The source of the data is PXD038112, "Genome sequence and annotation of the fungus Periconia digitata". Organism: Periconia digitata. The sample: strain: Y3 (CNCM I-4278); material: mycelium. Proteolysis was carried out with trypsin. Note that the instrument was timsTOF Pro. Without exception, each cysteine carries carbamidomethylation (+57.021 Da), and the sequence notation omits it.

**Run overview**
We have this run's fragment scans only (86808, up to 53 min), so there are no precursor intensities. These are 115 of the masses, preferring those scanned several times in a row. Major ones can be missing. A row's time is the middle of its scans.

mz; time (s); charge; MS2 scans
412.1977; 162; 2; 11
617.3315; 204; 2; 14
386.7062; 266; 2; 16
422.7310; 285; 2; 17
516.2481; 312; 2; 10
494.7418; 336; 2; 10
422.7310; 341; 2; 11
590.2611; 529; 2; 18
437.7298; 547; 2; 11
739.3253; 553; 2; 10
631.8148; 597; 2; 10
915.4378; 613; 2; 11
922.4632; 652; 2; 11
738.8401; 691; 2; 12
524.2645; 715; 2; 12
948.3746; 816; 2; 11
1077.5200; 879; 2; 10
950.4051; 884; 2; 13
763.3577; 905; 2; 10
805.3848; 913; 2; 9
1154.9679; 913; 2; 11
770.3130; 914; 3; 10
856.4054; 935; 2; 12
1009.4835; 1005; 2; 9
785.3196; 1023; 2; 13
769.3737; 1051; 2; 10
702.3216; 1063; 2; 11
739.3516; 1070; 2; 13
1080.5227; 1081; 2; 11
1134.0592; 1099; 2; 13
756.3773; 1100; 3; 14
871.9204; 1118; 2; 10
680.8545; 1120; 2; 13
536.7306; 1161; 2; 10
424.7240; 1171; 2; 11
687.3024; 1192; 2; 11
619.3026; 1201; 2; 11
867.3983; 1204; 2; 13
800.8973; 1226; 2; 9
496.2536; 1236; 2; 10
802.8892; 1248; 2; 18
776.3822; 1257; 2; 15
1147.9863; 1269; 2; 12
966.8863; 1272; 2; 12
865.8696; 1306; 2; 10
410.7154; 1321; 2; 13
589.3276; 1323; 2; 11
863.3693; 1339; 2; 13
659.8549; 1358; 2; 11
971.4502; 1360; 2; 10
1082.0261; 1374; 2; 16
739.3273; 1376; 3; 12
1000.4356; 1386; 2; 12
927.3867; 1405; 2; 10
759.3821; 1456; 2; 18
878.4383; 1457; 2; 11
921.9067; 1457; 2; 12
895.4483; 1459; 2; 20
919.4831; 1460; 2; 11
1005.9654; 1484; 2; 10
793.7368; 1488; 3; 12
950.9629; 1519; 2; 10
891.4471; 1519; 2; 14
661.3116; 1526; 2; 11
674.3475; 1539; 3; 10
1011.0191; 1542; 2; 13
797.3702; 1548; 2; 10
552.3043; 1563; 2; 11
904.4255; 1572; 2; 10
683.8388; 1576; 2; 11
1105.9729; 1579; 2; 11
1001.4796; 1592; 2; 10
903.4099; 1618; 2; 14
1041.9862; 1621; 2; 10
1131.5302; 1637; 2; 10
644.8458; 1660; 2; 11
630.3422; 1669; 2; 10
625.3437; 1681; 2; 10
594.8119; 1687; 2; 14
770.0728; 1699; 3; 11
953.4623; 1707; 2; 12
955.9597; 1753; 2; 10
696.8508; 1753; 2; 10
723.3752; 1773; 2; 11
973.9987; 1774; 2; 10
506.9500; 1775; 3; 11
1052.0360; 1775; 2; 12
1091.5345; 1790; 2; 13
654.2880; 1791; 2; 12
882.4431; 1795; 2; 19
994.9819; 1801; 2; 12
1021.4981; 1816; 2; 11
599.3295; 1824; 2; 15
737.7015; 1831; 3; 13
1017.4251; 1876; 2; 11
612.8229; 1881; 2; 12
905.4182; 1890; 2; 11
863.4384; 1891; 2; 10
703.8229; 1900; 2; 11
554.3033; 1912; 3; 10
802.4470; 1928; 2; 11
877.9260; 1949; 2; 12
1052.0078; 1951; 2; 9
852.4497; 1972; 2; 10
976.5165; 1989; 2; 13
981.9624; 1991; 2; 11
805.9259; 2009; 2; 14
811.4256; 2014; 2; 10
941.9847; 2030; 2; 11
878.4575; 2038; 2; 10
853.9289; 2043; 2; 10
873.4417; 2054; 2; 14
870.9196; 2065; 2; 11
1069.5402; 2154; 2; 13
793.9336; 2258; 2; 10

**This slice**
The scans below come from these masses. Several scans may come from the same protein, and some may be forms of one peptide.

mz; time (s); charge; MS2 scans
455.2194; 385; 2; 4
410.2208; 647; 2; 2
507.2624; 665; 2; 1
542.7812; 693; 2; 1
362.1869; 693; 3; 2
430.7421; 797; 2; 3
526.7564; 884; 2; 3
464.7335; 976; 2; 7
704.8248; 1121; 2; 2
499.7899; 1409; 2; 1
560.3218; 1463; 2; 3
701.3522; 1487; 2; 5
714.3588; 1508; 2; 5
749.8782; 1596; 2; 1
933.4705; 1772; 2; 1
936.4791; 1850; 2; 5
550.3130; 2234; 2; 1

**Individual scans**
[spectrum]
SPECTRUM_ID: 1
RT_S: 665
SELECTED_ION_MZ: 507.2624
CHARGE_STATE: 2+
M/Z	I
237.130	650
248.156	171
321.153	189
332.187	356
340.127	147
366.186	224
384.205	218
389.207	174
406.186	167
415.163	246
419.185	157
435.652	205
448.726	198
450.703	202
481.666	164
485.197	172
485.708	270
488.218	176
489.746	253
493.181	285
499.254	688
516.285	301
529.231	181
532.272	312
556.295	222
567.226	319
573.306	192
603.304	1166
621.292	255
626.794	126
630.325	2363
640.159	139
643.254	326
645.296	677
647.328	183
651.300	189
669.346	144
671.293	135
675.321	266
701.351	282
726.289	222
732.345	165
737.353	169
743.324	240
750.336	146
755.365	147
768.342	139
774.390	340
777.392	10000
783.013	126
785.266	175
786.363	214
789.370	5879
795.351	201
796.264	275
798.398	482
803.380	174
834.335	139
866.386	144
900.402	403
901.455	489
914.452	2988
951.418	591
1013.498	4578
Fragment matches:
516.285 → y5
573.306 → y6
630.325 → y7
777.392 → y8
389.207 → y8++
914.452 → y9
237.130 → b2
384.205 → b3
499.254 → y5-NH3
366.186 → b3-H2O
651.300 → b7-H2O
Leading candidate: VHFGGGNIGR [0.98]
Source protein: Mannitol-1-phosphate 5-dehydrogenase (PDIGIT_LOCUS10693, A0A9W4XR37)

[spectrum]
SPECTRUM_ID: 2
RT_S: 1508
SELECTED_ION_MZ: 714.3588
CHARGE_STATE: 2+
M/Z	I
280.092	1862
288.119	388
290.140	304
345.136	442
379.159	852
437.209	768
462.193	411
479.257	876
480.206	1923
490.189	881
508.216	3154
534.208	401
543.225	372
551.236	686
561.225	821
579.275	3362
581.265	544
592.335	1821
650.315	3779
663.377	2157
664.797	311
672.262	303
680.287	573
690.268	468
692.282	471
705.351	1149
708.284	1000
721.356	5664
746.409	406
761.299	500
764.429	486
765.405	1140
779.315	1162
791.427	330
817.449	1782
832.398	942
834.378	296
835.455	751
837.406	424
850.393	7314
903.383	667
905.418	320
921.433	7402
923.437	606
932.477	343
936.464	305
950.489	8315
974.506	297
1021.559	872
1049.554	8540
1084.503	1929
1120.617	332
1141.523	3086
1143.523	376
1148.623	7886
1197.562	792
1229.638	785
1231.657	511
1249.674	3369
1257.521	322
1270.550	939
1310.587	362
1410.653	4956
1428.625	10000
Fragment matches:
280.092 → y2
379.159 → y3
479.257 → b4
592.335 → b5
663.377 → b6
764.429 → b7
835.455 → b8
950.489 → b9
1049.554 → b10
1148.623 → b11
1249.674 → b12
1197.562 → y11-H2O
746.409 → b7-H2O
817.449 → b8-H2O
932.477 → b9-H2O
1231.657 → b12-H2O
1021.559 → a10
705.351 → precursor-H2O++
288.119 → int TAD
Leading candidate: VIHEIATADVVTC [0.99]
Source protein: Mannitol-1-phosphate 5-dehydrogenase (PDIGIT_LOCUS10693, A0A9W4XR37)

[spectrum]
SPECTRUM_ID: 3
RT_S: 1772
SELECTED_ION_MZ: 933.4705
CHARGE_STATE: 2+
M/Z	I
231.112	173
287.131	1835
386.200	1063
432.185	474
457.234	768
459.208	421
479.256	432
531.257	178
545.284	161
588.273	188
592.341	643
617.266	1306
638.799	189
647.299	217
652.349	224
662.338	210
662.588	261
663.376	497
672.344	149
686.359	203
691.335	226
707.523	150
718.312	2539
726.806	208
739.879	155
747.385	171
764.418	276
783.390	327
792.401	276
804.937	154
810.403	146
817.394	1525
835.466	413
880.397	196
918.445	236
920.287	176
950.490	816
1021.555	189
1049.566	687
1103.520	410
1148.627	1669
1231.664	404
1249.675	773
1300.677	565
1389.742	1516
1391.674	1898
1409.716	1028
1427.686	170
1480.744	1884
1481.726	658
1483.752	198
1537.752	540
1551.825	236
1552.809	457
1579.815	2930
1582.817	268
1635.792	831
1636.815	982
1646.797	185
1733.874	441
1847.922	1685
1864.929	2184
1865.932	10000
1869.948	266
Compared with scan 2, the neutral mass is about 438.22 Da heavier. The peaks in common include that scan's b5, b6, b7, b8, b9, b10, b11 and b12. Moved by the same mass: scan 2's y2 to 718.312 (y7 here), y3 to 817.394 (y8 here).
Fragment matches:
287.131 → y3
386.200 → y4
457.234 → y5
617.266 → y6
718.312 → y7
817.394 → y8
479.256 → b4
592.341 → b5
663.376 → b6
764.418 → b7
835.466 → b8
950.490 → b9
1049.566 → b10
1148.627 → b11
1249.675 → b12
1409.716 → b13
1480.744 → b14
1579.815 → b15
1636.815 → b16
1733.874 → b17
1635.792 → y16-H2O
1231.664 → b12-H2O
1391.674 → b13-H2O
1021.555 → a10
1865.932 → precursor
432.185 → int VTCA
Leading candidate: VIHEIATADVVTCAVGPN [0.99]
Source protein: Mannitol-1-phosphate 5-dehydrogenase (PDIGIT_LOCUS10693, A0A9W4XR37)

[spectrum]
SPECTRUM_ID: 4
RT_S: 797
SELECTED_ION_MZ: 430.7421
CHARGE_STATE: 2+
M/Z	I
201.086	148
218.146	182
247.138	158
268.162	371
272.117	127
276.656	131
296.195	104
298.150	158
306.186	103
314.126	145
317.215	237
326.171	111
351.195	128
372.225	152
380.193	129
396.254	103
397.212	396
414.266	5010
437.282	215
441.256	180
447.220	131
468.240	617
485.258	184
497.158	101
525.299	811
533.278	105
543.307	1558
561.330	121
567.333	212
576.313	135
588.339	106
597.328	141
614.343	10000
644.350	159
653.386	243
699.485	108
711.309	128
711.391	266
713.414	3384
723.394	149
Fragment matches:
218.146 → y2
317.215 → y3
414.266 → y4
543.307 → y5
614.343 → y6
713.414 → y7
247.138 → b2
447.220 → b4
396.254 → y4-H2O
525.299 → y5-H2O
201.086 → int AE
268.162 → int PVA
Leading candidate: FVAEPVAK [0.99]
Source protein: Mannitol-1-phosphate 5-dehydrogenase (PDIGIT_LOCUS10693, A0A9W4XR37)

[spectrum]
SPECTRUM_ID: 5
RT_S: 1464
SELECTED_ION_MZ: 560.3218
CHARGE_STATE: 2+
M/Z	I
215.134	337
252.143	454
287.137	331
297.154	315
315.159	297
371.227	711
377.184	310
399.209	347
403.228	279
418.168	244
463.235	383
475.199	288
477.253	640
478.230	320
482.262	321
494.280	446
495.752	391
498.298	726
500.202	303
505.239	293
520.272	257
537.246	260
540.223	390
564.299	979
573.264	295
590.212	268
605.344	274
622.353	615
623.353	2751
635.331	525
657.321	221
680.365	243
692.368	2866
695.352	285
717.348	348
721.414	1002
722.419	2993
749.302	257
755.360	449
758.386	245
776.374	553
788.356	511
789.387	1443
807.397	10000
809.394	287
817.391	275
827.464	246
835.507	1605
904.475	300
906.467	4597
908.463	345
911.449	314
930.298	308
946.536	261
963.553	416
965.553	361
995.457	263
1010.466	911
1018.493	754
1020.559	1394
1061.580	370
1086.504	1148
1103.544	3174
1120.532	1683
Fragment matches:
622.353 → y5
721.414 → y6
963.553 → y8
1020.559 → y9
498.298 → b5
946.536 → y8-NH3
Leading candidate: VGEIVVYNVK [0.60]
Source protein: Signal peptidase complex catalytic subunit SEC11 (PDIGIT_LOCUS13635, A0A9W4XQF0), if the peptide is right

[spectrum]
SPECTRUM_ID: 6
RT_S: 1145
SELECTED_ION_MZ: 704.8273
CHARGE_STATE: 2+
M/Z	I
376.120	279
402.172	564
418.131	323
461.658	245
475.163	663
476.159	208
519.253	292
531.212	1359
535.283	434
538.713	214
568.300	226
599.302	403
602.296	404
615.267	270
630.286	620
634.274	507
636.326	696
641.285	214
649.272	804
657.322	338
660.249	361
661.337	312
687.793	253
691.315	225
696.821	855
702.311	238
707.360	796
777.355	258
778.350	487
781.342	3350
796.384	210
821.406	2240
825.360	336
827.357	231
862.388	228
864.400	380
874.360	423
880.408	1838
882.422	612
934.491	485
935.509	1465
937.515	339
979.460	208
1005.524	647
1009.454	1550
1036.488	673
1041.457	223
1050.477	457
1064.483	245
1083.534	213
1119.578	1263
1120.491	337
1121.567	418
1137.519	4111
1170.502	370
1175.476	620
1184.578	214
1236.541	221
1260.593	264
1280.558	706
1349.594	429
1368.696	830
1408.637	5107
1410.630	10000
Fragment matches:
535.283 → y4
636.326 → y5
707.360 → y6
821.406 → y7
934.491 → y8
1005.524 → y9
1119.578 → y10
475.163 → b4
874.360 → b8
376.120 → a3
1408.637 → precursor
Leading candidate: CENAINATTTWK [0.90]
Source protein: Mannitol-1-phosphate 5-dehydrogenase (PDIGIT_LOCUS10693, A0A9W4XR37)

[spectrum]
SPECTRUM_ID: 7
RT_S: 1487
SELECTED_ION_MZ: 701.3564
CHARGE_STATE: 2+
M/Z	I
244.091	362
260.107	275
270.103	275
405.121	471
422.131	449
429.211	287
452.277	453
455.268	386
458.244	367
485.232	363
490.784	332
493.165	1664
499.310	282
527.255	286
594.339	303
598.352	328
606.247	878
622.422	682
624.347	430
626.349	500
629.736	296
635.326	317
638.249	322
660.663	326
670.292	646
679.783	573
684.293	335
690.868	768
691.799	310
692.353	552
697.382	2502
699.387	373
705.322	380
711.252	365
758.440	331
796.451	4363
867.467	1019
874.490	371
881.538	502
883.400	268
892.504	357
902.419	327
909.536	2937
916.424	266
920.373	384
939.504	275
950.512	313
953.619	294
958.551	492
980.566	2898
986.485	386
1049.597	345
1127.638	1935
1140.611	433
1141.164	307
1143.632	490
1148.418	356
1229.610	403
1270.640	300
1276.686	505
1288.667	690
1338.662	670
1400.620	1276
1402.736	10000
Fragment matches:
422.131 → y3
493.165 → y4
606.247 → y5
705.322 → y6
986.485 → y9
1229.610 → y11
626.349 → b6
697.382 → b7
796.451 → b8
909.536 → b9
455.268 → b9++
980.566 → b10
490.784 → b10++
1140.611 → b11
635.326 → b12++
244.091 → y2-H2O
270.103 → b3-H2O
892.504 → b9-NH3
598.352 → a6
881.538 → a9
692.353 → precursor-H2O++
Leading candidate: TADKPLAVIACEN [0.99]
Source protein: Mannitol-1-phosphate 5-dehydrogenase (PDIGIT_LOCUS10693, A0A9W4XR37)

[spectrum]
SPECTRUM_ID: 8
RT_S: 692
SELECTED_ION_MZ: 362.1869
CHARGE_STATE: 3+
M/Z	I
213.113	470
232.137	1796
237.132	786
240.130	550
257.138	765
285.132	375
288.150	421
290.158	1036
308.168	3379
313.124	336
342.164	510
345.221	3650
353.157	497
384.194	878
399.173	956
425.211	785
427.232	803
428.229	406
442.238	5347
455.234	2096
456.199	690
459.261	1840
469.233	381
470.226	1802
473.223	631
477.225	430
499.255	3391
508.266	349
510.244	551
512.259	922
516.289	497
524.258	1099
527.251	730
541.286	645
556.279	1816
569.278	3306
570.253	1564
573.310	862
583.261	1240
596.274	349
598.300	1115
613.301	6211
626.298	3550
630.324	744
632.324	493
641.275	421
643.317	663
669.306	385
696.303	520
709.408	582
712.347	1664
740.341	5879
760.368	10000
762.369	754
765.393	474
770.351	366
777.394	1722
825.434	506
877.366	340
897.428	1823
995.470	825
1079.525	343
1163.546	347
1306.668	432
Against scan 1, the neutral mass is about 71.03 Da heavier. Recurring here: scan 1's y5, y6, y7 and y8. Shifted by that mass: scan 1's b3 to 455.234 (b4 here).
Fragment matches:
232.137 → y2
345.221 → y3
459.261 → y4
516.289 → y5
573.310 → y6
630.324 → y7
777.394 → y8
308.168 → b3
455.234 → b4
512.259 → b5
569.278 → b6
626.298 → b7
740.341 → b8
442.238 → y4-NH3
499.255 → y5-NH3
556.279 → y6-NH3
613.301 → y7-NH3
760.368 → y8-NH3
897.428 → y9-NH3
290.158 → b3-H2O
541.286 → a6
598.300 → a7
712.347 → a8
237.132 → int VH
257.138 → int HF-CO
285.132 → int HF
399.173 → int HFGG
Leading candidate: AVHFGGGNIGR [0.99]
Source protein: Mannitol-1-phosphate 5-dehydrogenase (PDIGIT_LOCUS10693, A0A9W4XR37)

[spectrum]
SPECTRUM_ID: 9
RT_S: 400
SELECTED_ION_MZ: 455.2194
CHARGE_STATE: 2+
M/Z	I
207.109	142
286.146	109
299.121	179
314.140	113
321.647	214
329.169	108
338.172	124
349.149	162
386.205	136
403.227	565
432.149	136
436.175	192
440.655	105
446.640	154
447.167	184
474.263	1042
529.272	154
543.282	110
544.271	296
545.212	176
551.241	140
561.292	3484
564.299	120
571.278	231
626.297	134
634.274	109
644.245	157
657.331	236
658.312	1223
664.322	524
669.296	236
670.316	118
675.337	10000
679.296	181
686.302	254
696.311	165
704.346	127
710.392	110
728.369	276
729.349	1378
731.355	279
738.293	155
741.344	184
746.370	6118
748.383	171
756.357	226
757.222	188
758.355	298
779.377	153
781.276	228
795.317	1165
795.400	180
Fragment matches:
403.227 → y3
474.263 → y4
561.292 → y5
675.337 → y6
338.172 → y6++
746.370 → y7
349.149 → b3
436.175 → b4
386.205 → y3-NH3
543.282 → y5-H2O
544.271 → y5-NH3
657.331 → y6-H2O
658.312 → y6-NH3
329.169 → y6-H2O++
728.369 → y7-H2O
729.349 → y7-NH3
207.109 → a2
Leading candidate: YANSAIDR [0.99]
Source protein: Mannitol-1-phosphate 5-dehydrogenase (PDIGIT_LOCUS10693, A0A9W4XR37)

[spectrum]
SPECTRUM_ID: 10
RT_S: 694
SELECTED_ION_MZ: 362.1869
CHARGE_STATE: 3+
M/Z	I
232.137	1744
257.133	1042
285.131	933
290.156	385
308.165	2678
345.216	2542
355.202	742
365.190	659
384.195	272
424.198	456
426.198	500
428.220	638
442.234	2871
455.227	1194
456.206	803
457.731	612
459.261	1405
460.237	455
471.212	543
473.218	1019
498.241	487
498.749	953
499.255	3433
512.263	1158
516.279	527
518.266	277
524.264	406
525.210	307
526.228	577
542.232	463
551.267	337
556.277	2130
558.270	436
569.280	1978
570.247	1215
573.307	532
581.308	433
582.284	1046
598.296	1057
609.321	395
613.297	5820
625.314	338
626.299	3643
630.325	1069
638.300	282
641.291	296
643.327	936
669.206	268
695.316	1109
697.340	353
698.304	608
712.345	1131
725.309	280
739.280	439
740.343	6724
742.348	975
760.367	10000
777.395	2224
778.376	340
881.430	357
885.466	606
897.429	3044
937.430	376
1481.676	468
Same precursor as scan 8 and at about the same time. Recurring here: scan 8's b7, b8, y2, y4, y5, y6, y7 and y8.
Fragment matches:
232.137 → y2
459.261 → y4
516.279 → y5
573.307 → y6
630.325 → y7
777.395 → y8
457.731 → y9++
308.165 → b3
512.263 → b5
569.280 → b6
626.299 → b7
740.343 → b8
442.234 → y4-NH3
499.255 → y5-NH3
556.277 → y6-NH3
613.297 → y7-NH3
760.367 → y8-NH3
897.429 → y9-NH3
498.749 → y10-NH3++
290.156 → b3-H2O
551.267 → b6-H2O
712.345 → a8
285.131 → int HF
Leading candidate: AVHFGGGNIGR [0.99]
Source protein: Mannitol-1-phosphate 5-dehydrogenase (PDIGIT_LOCUS10693, A0A9W4XR37)

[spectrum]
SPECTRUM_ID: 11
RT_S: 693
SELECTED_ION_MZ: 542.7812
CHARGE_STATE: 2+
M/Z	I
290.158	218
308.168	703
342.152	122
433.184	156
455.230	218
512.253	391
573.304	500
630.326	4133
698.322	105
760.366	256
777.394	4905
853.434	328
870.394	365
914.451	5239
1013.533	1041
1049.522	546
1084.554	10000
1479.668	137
Same neutral mass as scan 8, in a different charge state and at about the same time. The peaks in common include scan 8's b3, b4, b5, y6, y7 and y8.
Fragment matches:
573.304 → y6
630.326 → y7
777.394 → y8
914.451 → y9
1013.533 → y10
308.168 → b3
455.230 → b4
512.253 → b5
853.434 → b9
760.366 → y8-NH3
290.158 → b3-H2O
1084.554 → precursor
342.152 → int HFG
Leading candidate: AVHFGGGNIGR [0.99]
Source protein: Mannitol-1-phosphate 5-dehydrogenase (PDIGIT_LOCUS10693, A0A9W4XR37)

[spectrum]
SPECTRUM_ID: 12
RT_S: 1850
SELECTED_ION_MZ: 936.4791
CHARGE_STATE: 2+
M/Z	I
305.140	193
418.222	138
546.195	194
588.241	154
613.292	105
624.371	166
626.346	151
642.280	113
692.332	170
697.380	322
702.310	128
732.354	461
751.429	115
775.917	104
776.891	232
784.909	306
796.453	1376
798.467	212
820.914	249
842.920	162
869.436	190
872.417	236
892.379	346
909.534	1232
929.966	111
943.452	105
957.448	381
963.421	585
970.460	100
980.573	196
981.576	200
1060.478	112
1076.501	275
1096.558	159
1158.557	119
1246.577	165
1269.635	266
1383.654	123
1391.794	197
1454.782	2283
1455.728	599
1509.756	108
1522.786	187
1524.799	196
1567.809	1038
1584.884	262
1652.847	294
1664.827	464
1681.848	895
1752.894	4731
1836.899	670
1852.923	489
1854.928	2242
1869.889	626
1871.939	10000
Compared with scan 7, the neutral mass is about 470.25 Da heavier. The peaks in common include scan 7's b6, b7, b8, b9 and b10. Moved by the same mass: scan 7's y3 to 892.379 (y8 here), y4 to 963.421 (y9 here), y5 to 1076.501 (y10 here).
Fragment matches:
305.140 → y3
418.222 → y4
732.354 → y7
892.379 → y8
963.421 → y9
1076.501 → y10
626.346 → b6
697.380 → b7
796.453 → b8
909.534 → b9
980.573 → b10
1269.635 → b12
1567.809 → b15
1681.848 → b16
1752.894 → b17
1158.557 → y11-NH3
1664.827 → b16-NH3
1871.939 → precursor
981.576 → b10 isotope
Leading candidate: TADKPLAVIACENAINAT [0.99]
Source protein: Mannitol-1-phosphate 5-dehydrogenase (PDIGIT_LOCUS10693, A0A9W4XR37)

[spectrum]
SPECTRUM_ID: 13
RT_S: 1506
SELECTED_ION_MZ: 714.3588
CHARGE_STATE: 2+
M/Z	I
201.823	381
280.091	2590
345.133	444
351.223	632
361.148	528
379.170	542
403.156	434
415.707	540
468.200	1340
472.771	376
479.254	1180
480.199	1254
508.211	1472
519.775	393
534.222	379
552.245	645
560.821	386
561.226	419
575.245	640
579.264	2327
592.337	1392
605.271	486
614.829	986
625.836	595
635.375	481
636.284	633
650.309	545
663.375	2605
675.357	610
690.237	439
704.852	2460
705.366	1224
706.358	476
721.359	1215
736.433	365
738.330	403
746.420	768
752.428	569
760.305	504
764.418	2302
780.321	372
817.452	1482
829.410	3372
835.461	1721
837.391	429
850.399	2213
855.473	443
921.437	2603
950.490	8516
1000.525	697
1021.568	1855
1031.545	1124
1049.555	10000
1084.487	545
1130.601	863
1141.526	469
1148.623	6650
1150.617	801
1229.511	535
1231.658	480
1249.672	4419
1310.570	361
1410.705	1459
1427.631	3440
The same precursor as scan 2 and at about the same time. The peaks in common include scan 2's b6, b7, b8, b9, b10, b11, b12 and y2.
Fragment matches:
280.091 → y2
379.170 → y3
479.254 → b4
592.337 → b5
663.375 → b6
764.418 → b7
835.461 → b8
950.490 → b9
1049.555 → b10
1148.623 → b11
1249.672 → b12
361.148 → y3-H2O
575.245 → y5-H2O
746.420 → b7-H2O
817.452 → b8-H2O
1031.545 → b10-H2O
1130.601 → b11-H2O
1231.658 → b12-H2O
736.433 → a7
705.366 → precursor-H2O++
Leading candidate: VIHEIATADVVTC [0.99]
Source protein: Mannitol-1-phosphate 5-dehydrogenase (PDIGIT_LOCUS10693, A0A9W4XR37)

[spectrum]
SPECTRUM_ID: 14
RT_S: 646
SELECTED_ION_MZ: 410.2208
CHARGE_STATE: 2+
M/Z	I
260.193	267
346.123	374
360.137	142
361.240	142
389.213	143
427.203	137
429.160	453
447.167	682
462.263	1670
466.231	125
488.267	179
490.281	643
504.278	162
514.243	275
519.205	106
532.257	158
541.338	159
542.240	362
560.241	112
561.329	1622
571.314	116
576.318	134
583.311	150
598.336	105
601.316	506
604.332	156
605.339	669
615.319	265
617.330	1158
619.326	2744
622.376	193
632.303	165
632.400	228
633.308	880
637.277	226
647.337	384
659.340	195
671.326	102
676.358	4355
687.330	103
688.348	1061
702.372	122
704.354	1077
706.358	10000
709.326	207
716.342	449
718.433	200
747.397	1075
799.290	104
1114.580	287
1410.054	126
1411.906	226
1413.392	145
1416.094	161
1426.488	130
Fragment matches:
260.193 → y2
361.240 → y3
490.281 → y4
619.326 → y5
706.358 → y6
560.241 → b5
601.316 → y5-H2O
688.348 → y6-H2O
542.240 → b5-H2O
532.257 → a5
346.123 → int SEE
360.137 → int EET
447.167 → int SEET
Leading candidate: LSEETLK [0.95]
Source protein: Mannitol-1-phosphate 5-dehydrogenase (PDIGIT_LOCUS10693, A0A9W4XR37)

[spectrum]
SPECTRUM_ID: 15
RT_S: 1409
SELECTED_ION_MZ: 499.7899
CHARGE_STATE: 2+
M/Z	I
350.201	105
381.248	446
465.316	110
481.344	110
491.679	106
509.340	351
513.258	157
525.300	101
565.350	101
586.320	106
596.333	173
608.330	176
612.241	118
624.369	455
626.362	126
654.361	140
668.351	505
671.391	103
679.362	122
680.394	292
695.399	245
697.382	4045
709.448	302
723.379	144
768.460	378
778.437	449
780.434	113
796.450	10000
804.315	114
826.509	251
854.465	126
Against scan 7, the neutral mass is about 403.13 Da lighter. The peaks in common include that scan's b6, b7 and b8.
Fragment matches:
826.509 → y8
513.258 → b5
626.362 → b6
697.382 → b7
796.450 → b8
608.330 → b6-H2O
679.362 → b7-H2O
778.437 → b8-H2O
768.460 → a8
381.248 → int PLAV
Leading candidate: TADKPLAVIA [0.90]
Source protein: Mannitol-1-phosphate 5-dehydrogenase (PDIGIT_LOCUS10693, A0A9W4XR37)

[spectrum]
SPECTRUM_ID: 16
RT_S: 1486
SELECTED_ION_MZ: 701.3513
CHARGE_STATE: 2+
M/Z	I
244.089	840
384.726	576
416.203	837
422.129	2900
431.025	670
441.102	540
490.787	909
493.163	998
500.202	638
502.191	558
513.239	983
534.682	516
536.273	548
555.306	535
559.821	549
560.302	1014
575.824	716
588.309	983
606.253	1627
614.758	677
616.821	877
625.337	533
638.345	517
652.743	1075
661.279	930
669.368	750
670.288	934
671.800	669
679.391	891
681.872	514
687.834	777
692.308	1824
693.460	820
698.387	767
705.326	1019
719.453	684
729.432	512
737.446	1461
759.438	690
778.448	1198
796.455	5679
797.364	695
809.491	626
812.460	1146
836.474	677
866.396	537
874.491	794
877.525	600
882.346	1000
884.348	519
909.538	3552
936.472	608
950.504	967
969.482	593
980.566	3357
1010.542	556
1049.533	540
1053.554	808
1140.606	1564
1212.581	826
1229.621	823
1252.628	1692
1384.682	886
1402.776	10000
The same precursor as scan 7 and at about the same time. Recurring here: that scan's b10, b10++, b11, y3, y4, y5, y6 and y11.
Fragment matches:
422.129 → y3
493.163 → y4
606.253 → y5
705.326 → y6
1229.621 → y11
796.455 → b8
909.538 → b9
980.566 → b10
490.787 → b10++
1140.606 → b11
244.089 → y2-H2O
969.482 → y9-NH3
1212.581 → y11-NH3
778.448 → b8-H2O
1252.628 → b12-NH3
Leading candidate: TADKPLAVIACEN [0.99]
Source protein: Mannitol-1-phosphate 5-dehydrogenase (PDIGIT_LOCUS10693, A0A9W4XR37)

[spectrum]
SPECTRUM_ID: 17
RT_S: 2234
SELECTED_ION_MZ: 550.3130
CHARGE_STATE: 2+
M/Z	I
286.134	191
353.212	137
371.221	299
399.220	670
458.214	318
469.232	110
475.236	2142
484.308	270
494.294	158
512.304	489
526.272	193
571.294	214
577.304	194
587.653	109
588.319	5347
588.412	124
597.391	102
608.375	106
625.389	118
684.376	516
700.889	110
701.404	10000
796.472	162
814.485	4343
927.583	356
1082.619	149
Fragment matches:
475.236 → y3
588.319 → y4
701.404 → y5
814.485 → y6
286.134 → b3
399.220 → b4
512.304 → b5
625.389 → b6
458.214 → y3-NH3
571.294 → y4-NH3
684.376 → y5-NH3
494.294 → b5-H2O
484.308 → a5
597.391 → a6
Leading candidate: GDLLLLWNR [0.99]
Source protein: Signal peptidase complex catalytic subunit SEC11 (PDIGIT_LOCUS13635, A0A9W4XQF0)

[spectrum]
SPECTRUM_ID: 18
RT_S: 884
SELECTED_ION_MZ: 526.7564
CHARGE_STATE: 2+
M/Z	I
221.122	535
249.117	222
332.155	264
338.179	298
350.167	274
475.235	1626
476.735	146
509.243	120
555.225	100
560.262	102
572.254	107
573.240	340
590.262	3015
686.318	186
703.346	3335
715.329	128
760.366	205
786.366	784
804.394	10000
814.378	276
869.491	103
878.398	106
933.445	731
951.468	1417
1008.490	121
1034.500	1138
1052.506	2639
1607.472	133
Fragment matches:
338.179 → y2
475.235 → y3
590.262 → y4
703.346 → y5
804.394 → y6
951.468 → y7
249.117 → b2
350.167 → b3
715.329 → b6
878.398 → b7
572.254 → y4-H2O
573.240 → y4-NH3
686.318 → y5-NH3
933.445 → y7-H2O
332.155 → b3-H2O
560.262 → b5-H2O
221.122 → a2
1052.506 → precursor
Leading candidate: TFTIDHYR [0.99]
Source protein: Mannitol-1-phosphate 5-dehydrogenase (PDIGIT_LOCUS10693, A0A9W4XR37)

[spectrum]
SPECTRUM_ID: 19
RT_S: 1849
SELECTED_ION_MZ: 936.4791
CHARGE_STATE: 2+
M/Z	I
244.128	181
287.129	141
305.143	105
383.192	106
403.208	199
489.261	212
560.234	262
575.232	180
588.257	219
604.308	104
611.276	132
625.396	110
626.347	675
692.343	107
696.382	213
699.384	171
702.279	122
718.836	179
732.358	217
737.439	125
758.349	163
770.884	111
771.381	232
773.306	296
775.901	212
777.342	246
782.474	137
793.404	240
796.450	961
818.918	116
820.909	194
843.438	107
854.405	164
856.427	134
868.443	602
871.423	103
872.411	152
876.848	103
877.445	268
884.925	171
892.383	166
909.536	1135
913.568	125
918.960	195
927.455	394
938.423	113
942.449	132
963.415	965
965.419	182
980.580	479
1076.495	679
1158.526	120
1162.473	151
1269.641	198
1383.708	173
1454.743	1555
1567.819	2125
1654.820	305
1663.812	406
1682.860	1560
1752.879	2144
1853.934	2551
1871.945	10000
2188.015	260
The same precursor as scan 12 and at about the same time. Shared peaks include scan 12's b12, b15, b17, y3, y7, y8, y9 and y10.
Fragment matches:
305.143 → y3
489.261 → y5
732.358 → y7
892.383 → y8
963.415 → y9
1076.495 → y10
626.347 → b6
796.450 → b8
909.536 → b9
980.580 → b10
1269.641 → b12
1383.708 → b13
692.343 → b13++
1454.743 → b14
1567.819 → b15
1752.879 → b17
287.129 → y3-H2O
1158.526 → y11-NH3
1682.860 → y16-NH3
877.445 → y17-NH3++
775.901 → b15-NH3++
1663.812 → b16-H2O
868.443 → b17-NH3++
927.455 → precursor-H2O++
1871.945 → precursor
244.128 → int DK
Leading candidate: TADKPLAVIACENAINAT [0.99]
Source protein: Mannitol-1-phosphate 5-dehydrogenase (PDIGIT_LOCUS10693, A0A9W4XR37)

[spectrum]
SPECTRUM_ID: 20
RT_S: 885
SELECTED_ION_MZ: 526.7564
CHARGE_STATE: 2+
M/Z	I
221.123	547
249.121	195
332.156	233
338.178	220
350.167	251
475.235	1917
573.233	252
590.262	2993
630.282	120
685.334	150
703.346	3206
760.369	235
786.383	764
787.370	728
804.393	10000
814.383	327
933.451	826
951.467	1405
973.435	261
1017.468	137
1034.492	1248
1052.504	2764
The same precursor as scan 18 and at about the same time. Recurring here: scan 18's b2, b3, y2, y3, y4, y5, y6 and y7.
Fragment matches:
338.178 → y2
475.235 → y3
590.262 → y4
703.346 → y5
804.393 → y6
951.467 → y7
249.121 → b2
350.167 → b3
573.233 → y4-NH3
685.334 → y5-H2O
786.383 → y6-H2O
787.370 → y6-NH3
933.451 → y7-H2O
332.156 → b3-H2O
221.123 → a2
1052.504 → precursor
Leading candidate: TFTIDHYR [0.99]
Source protein: Mannitol-1-phosphate 5-dehydrogenase (PDIGIT_LOCUS10693, A0A9W4XR37)

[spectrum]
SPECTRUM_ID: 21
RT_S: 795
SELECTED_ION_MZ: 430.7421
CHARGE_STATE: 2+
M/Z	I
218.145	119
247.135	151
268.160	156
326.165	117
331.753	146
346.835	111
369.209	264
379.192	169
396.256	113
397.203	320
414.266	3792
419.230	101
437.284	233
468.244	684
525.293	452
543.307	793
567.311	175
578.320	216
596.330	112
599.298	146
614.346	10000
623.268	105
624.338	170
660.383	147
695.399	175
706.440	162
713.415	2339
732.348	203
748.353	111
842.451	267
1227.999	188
Same precursor as scan 4 and at about the same time. Recurring here: scan 4's y4, y5, y6 and y7.
Fragment matches:
414.266 → y4
543.307 → y5
614.346 → y6
713.415 → y7
525.293 → y5-H2O
596.330 → y6-H2O
695.399 → y7-H2O
Leading candidate: FVAEPVAK [0.99]
Source protein: Mannitol-1-phosphate 5-dehydrogenase (PDIGIT_LOCUS10693, A0A9W4XR37)

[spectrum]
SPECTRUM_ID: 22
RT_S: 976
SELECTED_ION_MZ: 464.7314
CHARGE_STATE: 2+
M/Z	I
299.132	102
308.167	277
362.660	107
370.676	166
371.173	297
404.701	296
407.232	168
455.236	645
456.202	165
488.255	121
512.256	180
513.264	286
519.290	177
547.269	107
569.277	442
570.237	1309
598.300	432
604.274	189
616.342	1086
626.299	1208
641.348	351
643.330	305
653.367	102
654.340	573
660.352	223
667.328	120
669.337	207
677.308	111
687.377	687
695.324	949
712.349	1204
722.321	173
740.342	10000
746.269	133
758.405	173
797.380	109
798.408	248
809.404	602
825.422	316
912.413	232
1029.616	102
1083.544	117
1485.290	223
Relative to scan 8, the neutral mass is about 156.09 Da lighter. The peaks in common include that scan's b3, b4, b5, b6, b7 and b8.
Fragment matches:
308.167 → b3
455.236 → b4
512.256 → b5
569.277 → b6
626.299 → b7
740.342 → b8
370.676 → b8++
604.274 → y7-NH3
598.300 → a7
712.349 → a8
Leading candidate: AVHFGGGNIG [0.98]
Source protein: Mannitol-1-phosphate 5-dehydrogenase (PDIGIT_LOCUS10693, A0A9W4XR37)

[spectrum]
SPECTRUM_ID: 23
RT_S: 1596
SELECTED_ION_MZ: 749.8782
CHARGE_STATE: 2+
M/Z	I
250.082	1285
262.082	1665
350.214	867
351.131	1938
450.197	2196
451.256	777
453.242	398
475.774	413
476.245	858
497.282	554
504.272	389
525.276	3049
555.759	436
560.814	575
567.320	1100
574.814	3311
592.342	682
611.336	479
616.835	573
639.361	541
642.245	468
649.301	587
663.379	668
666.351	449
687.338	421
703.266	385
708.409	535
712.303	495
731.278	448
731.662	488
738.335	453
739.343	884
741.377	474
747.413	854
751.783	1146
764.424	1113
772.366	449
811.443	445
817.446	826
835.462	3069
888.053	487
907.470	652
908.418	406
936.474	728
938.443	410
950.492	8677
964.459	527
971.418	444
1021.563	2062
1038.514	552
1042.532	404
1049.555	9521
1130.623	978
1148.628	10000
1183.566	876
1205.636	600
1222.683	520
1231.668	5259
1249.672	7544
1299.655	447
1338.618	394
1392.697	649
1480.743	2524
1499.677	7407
Against scan 2, this peptide measures about 71.04 Da heavier. The peaks in common include scan 2's b5, b6, b7, b8, b9, b10, b11 and b12. Moved by the same mass: that scan's y2 to 351.131 (y3 here), y3 to 450.197 (y4 here).
Fragment matches:
250.082 → y2
351.131 → y3
450.197 → y4
350.214 → b3
592.342 → b5
663.379 → b6
764.424 → b7
835.462 → b8
950.492 → b9
1049.555 → b10
525.276 → b10++
1148.628 → b11
574.814 → b11++
1249.672 → b12
817.446 → b8-H2O
1130.623 → b11-H2O
1231.668 → b12-H2O
1021.563 → a10
262.082 → int TC
Leading candidate: VIHEIATADVVTCA [0.99]
Source protein: Mannitol-1-phosphate 5-dehydrogenase (PDIGIT_LOCUS10693, A0A9W4XR37)

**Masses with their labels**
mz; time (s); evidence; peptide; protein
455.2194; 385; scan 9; YANSAIDR; Mannitol-1-phosphate 5-dehydrogenase (A0A9W4XR37)
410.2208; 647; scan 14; LSEETLK; Mannitol-1-phosphate 5-dehydrogenase (A0A9W4XR37)
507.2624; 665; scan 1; VHFGGGNIGR; Mannitol-1-phosphate 5-dehydrogenase (A0A9W4XR37)
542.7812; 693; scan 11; AVHFGGGNIGR; Mannitol-1-phosphate 5-dehydrogenase (A0A9W4XR37)
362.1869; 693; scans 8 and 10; AVHFGGGNIGR; Mannitol-1-phosphate 5-dehydrogenase (A0A9W4XR37)
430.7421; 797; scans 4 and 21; FVAEPVAK; Mannitol-1-phosphate 5-dehydrogenase (A0A9W4XR37)
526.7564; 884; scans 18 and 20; TFTIDHYR; Mannitol-1-phosphate 5-dehydrogenase (A0A9W4XR37)
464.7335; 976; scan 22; AVHFGGGNIG; Mannitol-1-phosphate 5-dehydrogenase (A0A9W4XR37)
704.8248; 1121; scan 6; CENAINATTTWK; Mannitol-1-phosphate 5-dehydrogenase (A0A9W4XR37)
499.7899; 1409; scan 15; TADKPLAVIA; Mannitol-1-phosphate 5-dehydrogenase (A0A9W4XR37)
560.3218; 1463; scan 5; VGEIVVYNVK (uncertain); Signal peptidase complex catalytic subunit SEC11 (A0A9W4XQF0), if the peptide is right
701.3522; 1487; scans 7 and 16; TADKPLAVIACEN; Mannitol-1-phosphate 5-dehydrogenase (A0A9W4XR37)
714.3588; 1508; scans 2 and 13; VIHEIATADVVTC; Mannitol-1-phosphate 5-dehydrogenase (A0A9W4XR37)
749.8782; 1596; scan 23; VIHEIATADVVTCA; Mannitol-1-phosphate 5-dehydrogenase (A0A9W4XR37)
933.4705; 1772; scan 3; VIHEIATADVVTCAVGPN; Mannitol-1-phosphate 5-dehydrogenase (A0A9W4XR37)
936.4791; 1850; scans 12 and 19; TADKPLAVIACENAINAT; Mannitol-1-phosphate 5-dehydrogenase (A0A9W4XR37)
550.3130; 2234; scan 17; GDLLLLWNR; Signal peptidase complex catalytic subunit SEC11 (A0A9W4XQF0)

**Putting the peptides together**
- Scans 1, 2, 3, 4, 6, 7, 8, 9, 10, 11, 12, 13, 14, 15, 16, 18, 19, 20, 21, 22 and 23: 14 peptides of Mannitol-1-phosphate 5-dehydrogenase (PDIGIT_LOCUS10693, A0A9W4XR37). These scans cover residues 7-17, 62-69, 80-97, 101-108, 114-135, 142-148 and 156-163 of its 389 residues.